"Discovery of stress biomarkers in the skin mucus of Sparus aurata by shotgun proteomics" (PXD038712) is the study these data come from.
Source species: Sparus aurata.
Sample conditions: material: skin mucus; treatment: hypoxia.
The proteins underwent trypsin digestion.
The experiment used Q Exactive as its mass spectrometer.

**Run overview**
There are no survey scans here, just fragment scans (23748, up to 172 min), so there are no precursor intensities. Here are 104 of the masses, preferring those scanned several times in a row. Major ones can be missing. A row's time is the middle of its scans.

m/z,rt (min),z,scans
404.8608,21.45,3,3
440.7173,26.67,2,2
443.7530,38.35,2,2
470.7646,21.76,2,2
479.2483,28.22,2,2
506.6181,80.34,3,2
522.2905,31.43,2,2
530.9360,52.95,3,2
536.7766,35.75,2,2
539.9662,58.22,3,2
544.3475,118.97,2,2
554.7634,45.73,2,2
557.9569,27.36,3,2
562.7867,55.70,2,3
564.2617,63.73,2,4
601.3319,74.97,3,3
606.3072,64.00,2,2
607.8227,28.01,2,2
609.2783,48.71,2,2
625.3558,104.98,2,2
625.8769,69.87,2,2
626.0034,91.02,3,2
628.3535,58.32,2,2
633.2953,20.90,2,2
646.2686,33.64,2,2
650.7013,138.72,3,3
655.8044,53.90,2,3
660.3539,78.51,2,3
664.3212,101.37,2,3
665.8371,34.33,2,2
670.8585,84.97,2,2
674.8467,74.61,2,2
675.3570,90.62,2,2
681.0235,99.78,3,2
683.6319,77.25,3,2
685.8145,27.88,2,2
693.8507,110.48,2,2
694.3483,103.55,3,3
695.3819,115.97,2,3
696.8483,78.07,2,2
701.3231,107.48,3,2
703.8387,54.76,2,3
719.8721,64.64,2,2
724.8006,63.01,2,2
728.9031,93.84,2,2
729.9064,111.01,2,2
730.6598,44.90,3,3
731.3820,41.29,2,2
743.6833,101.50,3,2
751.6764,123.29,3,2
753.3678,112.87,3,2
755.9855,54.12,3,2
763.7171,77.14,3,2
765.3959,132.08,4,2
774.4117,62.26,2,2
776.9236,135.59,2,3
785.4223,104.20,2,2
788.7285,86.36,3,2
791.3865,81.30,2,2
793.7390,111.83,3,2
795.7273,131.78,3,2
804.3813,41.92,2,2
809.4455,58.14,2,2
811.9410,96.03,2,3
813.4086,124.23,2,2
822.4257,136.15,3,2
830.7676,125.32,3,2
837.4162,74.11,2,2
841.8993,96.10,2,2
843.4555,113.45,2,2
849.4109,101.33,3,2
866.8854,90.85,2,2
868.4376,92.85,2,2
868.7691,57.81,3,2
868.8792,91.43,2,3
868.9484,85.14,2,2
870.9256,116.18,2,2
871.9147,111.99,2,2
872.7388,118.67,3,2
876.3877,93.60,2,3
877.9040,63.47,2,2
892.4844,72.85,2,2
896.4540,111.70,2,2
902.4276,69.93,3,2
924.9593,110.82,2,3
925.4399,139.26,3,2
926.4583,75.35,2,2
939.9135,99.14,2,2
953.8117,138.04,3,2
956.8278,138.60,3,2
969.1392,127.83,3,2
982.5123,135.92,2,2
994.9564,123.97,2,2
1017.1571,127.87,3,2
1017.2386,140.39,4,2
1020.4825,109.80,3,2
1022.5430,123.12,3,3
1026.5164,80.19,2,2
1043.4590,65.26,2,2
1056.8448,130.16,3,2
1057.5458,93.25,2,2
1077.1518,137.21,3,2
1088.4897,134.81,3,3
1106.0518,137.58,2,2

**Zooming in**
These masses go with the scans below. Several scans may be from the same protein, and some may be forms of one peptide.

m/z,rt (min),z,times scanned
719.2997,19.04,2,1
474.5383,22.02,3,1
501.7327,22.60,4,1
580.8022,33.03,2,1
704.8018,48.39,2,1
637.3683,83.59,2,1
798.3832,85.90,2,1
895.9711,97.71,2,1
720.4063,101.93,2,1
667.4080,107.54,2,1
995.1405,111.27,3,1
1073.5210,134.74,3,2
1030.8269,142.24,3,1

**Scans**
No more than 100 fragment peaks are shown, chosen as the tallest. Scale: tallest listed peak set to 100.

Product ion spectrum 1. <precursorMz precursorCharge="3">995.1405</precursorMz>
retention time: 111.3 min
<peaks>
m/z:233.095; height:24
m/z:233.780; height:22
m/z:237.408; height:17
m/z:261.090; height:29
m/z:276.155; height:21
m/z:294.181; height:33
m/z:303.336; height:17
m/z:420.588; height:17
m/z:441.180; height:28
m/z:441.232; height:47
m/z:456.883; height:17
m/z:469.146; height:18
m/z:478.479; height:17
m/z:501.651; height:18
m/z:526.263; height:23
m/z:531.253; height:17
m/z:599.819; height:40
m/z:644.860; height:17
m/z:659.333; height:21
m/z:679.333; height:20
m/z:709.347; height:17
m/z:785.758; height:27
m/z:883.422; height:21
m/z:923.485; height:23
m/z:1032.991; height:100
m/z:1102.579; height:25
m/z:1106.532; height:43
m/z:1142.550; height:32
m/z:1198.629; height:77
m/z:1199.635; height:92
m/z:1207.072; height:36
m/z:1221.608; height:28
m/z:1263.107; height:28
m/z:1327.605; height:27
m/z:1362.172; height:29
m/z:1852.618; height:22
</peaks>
Assigned peaks: nothing assigned
Peptide candidates: no reliable match

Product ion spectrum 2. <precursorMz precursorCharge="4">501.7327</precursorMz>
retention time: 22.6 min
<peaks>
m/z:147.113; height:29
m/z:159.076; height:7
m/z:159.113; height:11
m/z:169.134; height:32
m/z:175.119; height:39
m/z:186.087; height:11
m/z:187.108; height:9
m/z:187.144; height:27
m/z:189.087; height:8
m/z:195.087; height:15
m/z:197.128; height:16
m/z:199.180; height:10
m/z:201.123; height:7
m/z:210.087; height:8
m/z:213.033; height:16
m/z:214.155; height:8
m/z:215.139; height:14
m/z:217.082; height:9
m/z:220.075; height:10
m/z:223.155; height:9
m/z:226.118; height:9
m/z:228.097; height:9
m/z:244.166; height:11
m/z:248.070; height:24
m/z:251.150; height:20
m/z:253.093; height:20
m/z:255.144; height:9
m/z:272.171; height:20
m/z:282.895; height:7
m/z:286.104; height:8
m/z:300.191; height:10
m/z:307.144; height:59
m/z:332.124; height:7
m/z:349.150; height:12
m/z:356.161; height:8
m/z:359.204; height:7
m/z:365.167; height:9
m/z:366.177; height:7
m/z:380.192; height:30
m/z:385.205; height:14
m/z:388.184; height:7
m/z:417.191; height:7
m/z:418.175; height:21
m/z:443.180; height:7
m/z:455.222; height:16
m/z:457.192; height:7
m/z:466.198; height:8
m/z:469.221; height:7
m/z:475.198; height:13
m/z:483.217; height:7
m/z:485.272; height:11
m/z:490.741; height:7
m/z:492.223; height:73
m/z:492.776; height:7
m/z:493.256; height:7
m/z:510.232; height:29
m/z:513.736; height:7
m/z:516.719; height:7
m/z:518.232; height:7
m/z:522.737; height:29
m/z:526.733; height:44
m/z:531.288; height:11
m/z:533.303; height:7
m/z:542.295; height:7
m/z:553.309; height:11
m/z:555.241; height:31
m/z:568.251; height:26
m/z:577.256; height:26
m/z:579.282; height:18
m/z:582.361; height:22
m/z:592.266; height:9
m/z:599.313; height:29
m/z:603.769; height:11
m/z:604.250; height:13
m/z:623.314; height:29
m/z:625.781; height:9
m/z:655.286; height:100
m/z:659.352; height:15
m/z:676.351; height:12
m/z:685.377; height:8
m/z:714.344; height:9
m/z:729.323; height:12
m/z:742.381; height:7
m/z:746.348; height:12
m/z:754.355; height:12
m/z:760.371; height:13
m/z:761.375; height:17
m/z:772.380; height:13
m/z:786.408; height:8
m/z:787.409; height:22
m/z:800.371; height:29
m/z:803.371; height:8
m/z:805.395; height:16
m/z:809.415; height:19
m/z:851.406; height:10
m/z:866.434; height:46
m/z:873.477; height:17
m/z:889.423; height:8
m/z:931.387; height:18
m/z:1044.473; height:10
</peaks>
Assigned peaks:
y1 147.113
y2 307.144
y4 492.223
y5 655.286
y6 754.355
y7 851.406
b2 248.070
b5 604.250
b7 800.371
b8++ 469.221
b9++ 526.733
b10++ 577.256
b11++ 625.781
y3-H2O 417.191
y3-NH3 418.175
y4-NH3 475.198
y14-H2O++ 805.395
b10-H2O++ 568.251
a2 220.075
a7 772.380
int(YGQ) 349.150
Peptide candidates:
1. SC[+57.0215]EARPVHDTPVYGQC[+57.0215]K (0.99)

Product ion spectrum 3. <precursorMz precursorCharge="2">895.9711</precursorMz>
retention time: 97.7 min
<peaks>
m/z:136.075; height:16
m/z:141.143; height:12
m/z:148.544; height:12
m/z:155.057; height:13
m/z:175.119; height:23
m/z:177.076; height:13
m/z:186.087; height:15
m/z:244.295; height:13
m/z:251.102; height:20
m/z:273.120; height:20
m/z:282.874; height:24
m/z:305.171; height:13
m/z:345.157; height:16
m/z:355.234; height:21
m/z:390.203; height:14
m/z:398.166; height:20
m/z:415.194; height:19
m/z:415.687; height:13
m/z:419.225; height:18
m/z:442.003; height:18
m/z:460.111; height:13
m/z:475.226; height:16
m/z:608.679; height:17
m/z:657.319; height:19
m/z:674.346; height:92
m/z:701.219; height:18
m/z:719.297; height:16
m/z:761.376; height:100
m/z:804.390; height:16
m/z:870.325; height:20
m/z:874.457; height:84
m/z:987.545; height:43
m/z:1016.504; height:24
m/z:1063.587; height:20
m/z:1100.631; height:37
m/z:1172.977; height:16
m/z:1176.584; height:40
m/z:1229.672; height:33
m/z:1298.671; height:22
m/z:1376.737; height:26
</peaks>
Assigned peaks:
y4 419.225
y7 674.346
y8 761.376
y9 874.457
y10 987.545
y11 1100.631
y12 1229.672
y13 1376.737
b5 415.194
b8 804.390
y7-NH3 657.319
b5-NH3 398.166
int(GQ) 186.087
int(SGQ) 273.120
int(FEL) 390.203
Peptide candidates:
1. ASGQAFELILSPSASNAK (0.90)

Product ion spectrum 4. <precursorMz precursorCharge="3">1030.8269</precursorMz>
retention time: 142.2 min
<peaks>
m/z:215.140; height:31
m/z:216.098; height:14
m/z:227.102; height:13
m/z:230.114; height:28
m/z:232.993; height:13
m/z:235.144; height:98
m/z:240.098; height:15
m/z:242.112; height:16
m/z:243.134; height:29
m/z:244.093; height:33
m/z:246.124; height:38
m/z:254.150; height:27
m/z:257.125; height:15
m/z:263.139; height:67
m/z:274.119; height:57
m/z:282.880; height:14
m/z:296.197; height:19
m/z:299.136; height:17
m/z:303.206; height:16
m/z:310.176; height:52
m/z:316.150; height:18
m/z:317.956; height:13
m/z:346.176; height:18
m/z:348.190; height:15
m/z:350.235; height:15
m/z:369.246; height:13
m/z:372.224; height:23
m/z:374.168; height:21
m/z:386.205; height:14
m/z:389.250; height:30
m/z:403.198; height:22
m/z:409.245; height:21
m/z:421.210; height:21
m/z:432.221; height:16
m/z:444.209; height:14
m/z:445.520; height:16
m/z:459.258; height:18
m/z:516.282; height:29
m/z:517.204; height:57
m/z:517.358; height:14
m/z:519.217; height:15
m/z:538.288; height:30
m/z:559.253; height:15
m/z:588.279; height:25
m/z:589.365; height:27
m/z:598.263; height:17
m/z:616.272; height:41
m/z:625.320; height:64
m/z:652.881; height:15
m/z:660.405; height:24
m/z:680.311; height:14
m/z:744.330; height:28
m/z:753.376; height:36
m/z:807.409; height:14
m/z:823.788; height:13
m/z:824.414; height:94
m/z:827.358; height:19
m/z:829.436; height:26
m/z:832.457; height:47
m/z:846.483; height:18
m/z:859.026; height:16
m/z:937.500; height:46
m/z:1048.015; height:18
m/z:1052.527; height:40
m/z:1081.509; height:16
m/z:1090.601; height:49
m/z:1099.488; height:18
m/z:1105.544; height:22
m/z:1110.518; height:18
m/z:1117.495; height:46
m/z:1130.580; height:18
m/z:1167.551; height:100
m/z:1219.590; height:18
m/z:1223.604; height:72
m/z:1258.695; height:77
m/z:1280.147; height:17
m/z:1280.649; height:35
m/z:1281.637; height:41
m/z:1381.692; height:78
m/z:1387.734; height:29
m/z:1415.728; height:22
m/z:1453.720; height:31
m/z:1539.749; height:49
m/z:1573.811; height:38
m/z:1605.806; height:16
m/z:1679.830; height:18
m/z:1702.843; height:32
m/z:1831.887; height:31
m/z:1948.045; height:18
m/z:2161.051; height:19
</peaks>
Assigned peaks:
y2 310.176
y3 409.245
y4 538.288
y5 625.320
y6 753.376
y7 824.414
y8 937.500
y9 1052.527
y10 1167.551
y11 1280.649
y12 1381.692
y14 1539.749
b2 274.119
b4 517.204
b5 616.272
b6 744.330
b10 1117.495
y16-H2O 1679.830
b5-H2O 598.263
b10-H2O 1099.488
a2 246.124
a5 588.279
int(ASA) 230.114
int(SEV) 316.150
int(AYL) 348.190
int(TSNA) 374.168
int(DVQT) 444.209
Peptide candidates:
1. SWQDVQTSNAYLSASATLDDIAQSEVYK (0.99)
Likely also present: YVASLLGGAVTEVEEGEEPAPFWASLGGKK (3+, m/z 1031.19): b2 263.139, y4 389.250, b4 421.210, y6 589.365, y7 660.405, b9 832.457, y8 846.483, y10 1090.601, y12 1258.695, y13 1387.734, y15 1573.811, y16 1702.843, y17 1831.887, y20 2161.051

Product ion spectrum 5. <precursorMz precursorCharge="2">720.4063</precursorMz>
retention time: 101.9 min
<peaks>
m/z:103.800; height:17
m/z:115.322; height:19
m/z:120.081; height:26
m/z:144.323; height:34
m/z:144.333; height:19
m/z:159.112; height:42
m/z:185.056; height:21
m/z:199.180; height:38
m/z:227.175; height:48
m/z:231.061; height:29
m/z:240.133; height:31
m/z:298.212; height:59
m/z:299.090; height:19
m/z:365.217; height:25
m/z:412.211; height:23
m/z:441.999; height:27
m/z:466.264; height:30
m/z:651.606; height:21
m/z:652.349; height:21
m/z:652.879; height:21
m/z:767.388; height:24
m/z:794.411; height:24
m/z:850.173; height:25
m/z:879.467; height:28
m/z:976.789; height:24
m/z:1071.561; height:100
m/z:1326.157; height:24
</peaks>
Assigned peaks:
y10 1071.561
b2 227.175
b3 298.212
a2 199.180
int(AAP) 240.133
Peptide candidates:
1. ILAAPAAEALNVMR (0.60)

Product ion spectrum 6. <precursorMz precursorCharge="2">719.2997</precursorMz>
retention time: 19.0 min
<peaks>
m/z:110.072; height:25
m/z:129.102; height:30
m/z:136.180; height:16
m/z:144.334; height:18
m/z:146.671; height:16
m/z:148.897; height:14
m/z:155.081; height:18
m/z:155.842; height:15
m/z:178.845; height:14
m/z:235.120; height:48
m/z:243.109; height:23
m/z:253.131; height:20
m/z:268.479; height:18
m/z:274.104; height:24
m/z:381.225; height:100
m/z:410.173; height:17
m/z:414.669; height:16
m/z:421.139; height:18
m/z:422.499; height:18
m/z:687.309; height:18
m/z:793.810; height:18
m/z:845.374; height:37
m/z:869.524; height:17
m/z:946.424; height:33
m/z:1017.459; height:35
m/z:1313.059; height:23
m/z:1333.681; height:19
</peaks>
Assigned peaks:
y3 381.225
y7 845.374
y8 946.424
y9 1017.459
b3 274.104
b4 421.139
y1-H2O 129.102
int(PH) 235.120
immonium H 110.072
Peptide candidates:
1. TDGM[+15.9949]ATGYEDPHK (0.90)

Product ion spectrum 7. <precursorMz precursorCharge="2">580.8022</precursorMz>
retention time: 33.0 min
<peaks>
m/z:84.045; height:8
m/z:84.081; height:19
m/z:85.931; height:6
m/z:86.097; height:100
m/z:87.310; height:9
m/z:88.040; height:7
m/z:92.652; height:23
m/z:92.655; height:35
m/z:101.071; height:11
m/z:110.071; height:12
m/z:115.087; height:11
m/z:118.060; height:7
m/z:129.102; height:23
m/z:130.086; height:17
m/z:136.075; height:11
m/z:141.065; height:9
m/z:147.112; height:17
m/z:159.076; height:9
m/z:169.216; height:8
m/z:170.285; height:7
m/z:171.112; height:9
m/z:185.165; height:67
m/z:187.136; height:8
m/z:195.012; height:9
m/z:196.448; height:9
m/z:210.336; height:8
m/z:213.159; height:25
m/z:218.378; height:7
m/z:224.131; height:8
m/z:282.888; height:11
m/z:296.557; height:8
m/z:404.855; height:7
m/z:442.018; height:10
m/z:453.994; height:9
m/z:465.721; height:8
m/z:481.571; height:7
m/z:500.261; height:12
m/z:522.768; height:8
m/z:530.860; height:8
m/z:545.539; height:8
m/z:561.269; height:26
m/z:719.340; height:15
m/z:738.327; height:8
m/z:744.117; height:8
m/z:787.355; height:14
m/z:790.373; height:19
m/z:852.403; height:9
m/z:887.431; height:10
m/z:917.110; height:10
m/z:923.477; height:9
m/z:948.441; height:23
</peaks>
Assigned peaks:
y1 147.112
y5 561.269
y7 719.340
y8 790.373
y10 948.441
b2 213.159
y1-H2O 129.102
y1-NH3 130.086
y10-H2O++ 465.721
a2 185.165
int(GT-H2O) 141.065
int(GT) 159.076
int(LG) 171.112
immonium E-H2O 84.045
immonium K-NH3 84.081
immonium L/I 86.097
Peptide candidates:
1. VLGTAGTPEGMK (0.90)

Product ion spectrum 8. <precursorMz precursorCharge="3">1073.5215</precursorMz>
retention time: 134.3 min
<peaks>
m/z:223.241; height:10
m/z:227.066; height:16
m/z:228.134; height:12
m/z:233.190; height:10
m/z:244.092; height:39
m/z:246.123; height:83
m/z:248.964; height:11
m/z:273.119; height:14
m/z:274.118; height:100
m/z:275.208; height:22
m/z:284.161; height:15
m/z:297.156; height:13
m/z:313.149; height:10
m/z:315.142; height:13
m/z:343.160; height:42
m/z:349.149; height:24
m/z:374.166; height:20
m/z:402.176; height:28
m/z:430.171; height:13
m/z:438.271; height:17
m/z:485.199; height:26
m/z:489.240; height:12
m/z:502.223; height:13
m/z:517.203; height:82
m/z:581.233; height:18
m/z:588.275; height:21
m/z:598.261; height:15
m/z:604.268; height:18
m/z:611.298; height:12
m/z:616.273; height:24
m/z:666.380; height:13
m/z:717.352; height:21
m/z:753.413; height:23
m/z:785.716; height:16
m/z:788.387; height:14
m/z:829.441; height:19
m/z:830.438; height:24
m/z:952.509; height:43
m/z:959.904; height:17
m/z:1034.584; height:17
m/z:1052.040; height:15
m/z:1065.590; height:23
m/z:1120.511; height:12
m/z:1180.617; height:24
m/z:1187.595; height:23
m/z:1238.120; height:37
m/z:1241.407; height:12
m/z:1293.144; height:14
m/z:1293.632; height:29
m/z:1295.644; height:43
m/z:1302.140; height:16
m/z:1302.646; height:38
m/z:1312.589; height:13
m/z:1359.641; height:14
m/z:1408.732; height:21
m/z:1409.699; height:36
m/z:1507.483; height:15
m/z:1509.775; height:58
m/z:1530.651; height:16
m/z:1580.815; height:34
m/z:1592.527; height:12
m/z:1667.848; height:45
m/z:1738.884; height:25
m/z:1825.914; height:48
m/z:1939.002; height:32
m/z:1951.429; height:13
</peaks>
Compared with scan 4, this peptide measures about 128.08 Da heavier. Shared peaks include scan 4's b2, b4 and b5. Shifted by that mass: that scan's y2 to 438.271 (y3 here), y4 to 666.380 (y5 here), y5 to 753.413 (y6 here), y7 to 952.509 (y8 here), y8 to 1065.590 (y9 here).
Assigned peaks:
y2 275.208
y3 438.271
y5 666.380
y6 753.413
y8 952.509
y9 1065.590
y10 1180.617
y11 1295.644
y12 1408.732
y13 1509.775
y14 1580.815
y15 1667.848
y16 1738.884
y17 1825.914
y18 1939.002
y22++ 1187.595
y23++ 1238.120
y24++ 1302.140
b2 274.118
b3 402.176
b4 517.203
b5 616.273
y24-H2O++ 1293.144
y24-NH3++ 1293.632
b5-H2O 598.261
a2 246.123
a5 588.275
int(VQ) 228.134
int(QD) 244.092
int(SNA) 273.119
int(WQ) 315.142
int(QDV) 343.160
int(NAY) 349.149
int(TSNA) 374.166
int(WQD) 430.171
y24++ isotope 1302.646
Peptide candidates:
1. SWQDVQTSNAYLSASATLDDIAQSEVYKK (0.99)

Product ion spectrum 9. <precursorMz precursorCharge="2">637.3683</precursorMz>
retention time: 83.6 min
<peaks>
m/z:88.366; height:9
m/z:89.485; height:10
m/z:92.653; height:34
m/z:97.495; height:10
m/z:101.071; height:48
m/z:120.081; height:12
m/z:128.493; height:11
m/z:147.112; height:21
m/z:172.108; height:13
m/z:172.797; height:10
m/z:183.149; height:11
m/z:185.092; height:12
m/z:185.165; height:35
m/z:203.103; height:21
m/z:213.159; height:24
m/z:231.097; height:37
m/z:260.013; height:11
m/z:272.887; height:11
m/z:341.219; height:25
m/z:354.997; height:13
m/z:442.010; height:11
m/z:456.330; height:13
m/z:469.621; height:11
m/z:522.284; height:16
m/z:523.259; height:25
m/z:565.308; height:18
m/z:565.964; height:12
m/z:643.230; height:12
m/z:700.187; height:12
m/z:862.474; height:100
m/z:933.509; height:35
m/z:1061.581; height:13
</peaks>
Assigned peaks:
y5 565.308
y8 862.474
y9 933.509
y10 1061.581
b2 213.159
b3 341.219
y10-H2O++ 522.284
a2 185.165
int(PS) 185.092
immonium Q 101.071
Peptide candidates:
1. VLQAPSILYGGR (0.90)

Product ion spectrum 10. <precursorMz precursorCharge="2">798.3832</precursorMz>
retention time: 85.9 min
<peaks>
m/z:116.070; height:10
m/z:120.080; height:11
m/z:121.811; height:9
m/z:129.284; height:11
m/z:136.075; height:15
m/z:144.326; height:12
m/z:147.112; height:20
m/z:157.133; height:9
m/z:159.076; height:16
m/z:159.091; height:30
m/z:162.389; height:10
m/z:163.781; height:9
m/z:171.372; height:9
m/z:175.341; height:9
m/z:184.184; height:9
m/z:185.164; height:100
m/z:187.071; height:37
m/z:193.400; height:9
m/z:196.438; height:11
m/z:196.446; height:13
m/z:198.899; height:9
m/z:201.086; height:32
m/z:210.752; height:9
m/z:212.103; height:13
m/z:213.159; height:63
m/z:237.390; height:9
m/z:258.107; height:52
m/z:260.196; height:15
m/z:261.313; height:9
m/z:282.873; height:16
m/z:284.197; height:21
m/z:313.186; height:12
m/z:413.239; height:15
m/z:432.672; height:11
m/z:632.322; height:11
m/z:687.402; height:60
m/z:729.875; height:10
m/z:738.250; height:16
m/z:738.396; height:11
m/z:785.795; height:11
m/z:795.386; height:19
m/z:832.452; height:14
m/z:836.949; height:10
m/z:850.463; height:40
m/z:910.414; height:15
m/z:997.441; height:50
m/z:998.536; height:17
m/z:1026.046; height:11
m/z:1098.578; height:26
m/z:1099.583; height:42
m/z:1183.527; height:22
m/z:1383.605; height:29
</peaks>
Assigned peaks:
y1 147.112
y2 260.196
y5 632.322
y6 795.386
y7 910.414
y8 997.441
y9 1183.527
y11 1383.605
b2 213.159
b3 284.197
b4 413.239
a2 185.164
int(AE) 201.086
int(QE) 258.107
immonium Y 136.075
immonium W 159.091
Peptide candidates:
1. IVAEWSDYDQEIK (0.99)

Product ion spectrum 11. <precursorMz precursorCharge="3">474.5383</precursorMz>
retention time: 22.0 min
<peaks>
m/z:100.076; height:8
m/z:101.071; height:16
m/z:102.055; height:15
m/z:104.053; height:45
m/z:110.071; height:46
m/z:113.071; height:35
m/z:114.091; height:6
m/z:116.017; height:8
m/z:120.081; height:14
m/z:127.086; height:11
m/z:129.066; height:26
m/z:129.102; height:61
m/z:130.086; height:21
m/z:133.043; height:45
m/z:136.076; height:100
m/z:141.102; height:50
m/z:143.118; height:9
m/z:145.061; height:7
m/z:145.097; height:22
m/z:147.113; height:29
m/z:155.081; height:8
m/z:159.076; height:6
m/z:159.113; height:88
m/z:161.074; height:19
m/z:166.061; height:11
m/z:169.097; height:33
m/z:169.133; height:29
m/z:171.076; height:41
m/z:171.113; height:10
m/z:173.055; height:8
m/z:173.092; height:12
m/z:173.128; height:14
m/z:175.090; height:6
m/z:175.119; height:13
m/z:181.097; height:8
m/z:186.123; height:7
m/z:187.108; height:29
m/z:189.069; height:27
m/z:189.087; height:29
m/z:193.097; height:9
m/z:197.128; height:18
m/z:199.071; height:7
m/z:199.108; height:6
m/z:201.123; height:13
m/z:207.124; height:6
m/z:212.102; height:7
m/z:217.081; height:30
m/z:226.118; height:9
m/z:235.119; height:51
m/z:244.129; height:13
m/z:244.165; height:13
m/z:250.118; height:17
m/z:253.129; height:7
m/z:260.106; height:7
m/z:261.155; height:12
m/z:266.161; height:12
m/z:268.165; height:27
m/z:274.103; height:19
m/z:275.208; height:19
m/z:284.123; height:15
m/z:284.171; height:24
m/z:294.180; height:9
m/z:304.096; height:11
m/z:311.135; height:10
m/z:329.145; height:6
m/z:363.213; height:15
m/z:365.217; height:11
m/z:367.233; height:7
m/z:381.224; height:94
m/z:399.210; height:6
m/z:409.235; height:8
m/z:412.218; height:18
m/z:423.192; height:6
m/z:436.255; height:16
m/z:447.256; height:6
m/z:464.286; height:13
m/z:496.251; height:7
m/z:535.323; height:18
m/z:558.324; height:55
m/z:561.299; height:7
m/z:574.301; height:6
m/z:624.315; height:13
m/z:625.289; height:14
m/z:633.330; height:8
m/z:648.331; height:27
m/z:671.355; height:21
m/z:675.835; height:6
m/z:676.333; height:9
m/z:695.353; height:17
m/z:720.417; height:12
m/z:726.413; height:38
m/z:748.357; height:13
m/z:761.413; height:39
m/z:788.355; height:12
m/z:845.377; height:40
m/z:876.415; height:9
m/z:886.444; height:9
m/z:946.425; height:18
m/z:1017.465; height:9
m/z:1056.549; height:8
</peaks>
Relative to scan 6, this peptide measures about 15.99 Da lighter. Recurring here: scan 6's b3, y3, y7, y8 and y9.
Assigned peaks:
y1 147.113
y2 284.171
y3 381.224
y4 496.251
y5 625.289
y6 788.355
y7 845.377
y7++ 423.192
y8 946.425
y9 1017.465
b2 217.081
b3 274.103
y1-H2O 129.102
y1-NH3 130.086
y2-H2O 266.161
y3-H2O 363.213
b2-H2O 199.071
a2 189.087
int(GMA) 260.106
int(DGM) 304.096
immonium E 102.055
immonium M 104.053
immonium H 110.071
immonium Y 136.076
Peptide candidates:
1. TDGMATGYEDPHK (0.99)
Likely also present: APPVAVC[+57.0215]PAPADKK (3+, m/z 474.26): b2 169.097, y2 275.208, b4 365.217, b5 436.255, b6 535.323, y5 558.324, b7 695.353, y7 726.413, y8 886.444, y10 1056.549

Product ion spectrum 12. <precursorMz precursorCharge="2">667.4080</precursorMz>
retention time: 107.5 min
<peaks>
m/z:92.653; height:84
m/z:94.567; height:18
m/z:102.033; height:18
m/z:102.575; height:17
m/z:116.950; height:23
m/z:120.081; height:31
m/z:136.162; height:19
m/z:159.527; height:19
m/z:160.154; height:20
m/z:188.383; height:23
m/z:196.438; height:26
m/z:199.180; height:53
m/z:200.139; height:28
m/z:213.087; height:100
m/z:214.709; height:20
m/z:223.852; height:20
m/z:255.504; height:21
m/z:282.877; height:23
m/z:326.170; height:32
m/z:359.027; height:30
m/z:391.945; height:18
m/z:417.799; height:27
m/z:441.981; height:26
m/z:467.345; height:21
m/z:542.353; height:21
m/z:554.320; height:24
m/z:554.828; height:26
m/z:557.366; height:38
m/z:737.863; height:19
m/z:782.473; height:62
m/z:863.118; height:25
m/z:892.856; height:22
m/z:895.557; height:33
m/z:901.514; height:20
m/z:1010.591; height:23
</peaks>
Assigned peaks:
y5 557.366
y7 782.473
y8 895.557
y9 1010.591
y10++ 554.320
a2 199.180
int(LPD) 326.170
Peptide candidates:
1. LLPDLPQPISIK (0.90)

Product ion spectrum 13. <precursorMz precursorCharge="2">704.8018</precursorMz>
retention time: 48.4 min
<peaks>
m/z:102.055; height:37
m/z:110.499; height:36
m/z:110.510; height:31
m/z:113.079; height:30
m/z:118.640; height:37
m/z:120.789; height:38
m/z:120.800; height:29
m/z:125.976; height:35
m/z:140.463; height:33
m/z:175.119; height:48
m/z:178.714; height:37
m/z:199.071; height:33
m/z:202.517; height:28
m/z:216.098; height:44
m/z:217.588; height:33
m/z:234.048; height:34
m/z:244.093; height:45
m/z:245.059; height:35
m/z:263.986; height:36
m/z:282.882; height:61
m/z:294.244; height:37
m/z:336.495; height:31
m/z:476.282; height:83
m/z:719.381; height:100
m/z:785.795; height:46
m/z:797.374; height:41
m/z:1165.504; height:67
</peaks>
Assigned peaks:
y1 175.119
y4 476.282
y6 719.381
y10 1165.504
b2 244.093
a2 216.098
immonium E 102.055
Peptide candidates:
1. NETDDDGWTTVR (0.90)

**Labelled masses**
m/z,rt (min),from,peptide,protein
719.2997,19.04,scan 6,TDGM[+15.9949]ATGYEDPHK,HNRNPL
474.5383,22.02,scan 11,TDGMATGYEDPHK,HNRNPL
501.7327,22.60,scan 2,SC[+57.0215]EARPVHDTPVYGQC[+57.0215]K,Fetuin B (A0A671VS13)
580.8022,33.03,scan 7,VLGTAGTPEGMK,CRYZ
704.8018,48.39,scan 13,NETDDDGWTTVR,EIF3A
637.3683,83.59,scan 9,VLQAPSILYGGR,AGO2
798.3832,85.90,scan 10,IVAEWSDYDQEIK,UGGT1
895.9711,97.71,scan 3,ASGQAFELILSPSASNAK,STMN1
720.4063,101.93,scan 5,ILAAPAAEALNVMR (uncertain),"UGGT1, if the peptide is right"
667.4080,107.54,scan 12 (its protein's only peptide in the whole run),LLPDLPQPISIK,RNLS (rests on one peptide)
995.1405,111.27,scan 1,unknown,-
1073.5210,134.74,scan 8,SWQDVQTSNAYLSASATLDDIAQSEVYKK,TPD52L2
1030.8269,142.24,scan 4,SWQDVQTSNAYLSASATLDDIAQSEVYK,TPD52L2

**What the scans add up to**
- Scans 4 and 8: 2 peptides of Tpd52 like 2b (TPD52L2, A0A671Z1E7). These scans cover residues 100-128 of its 227 residues.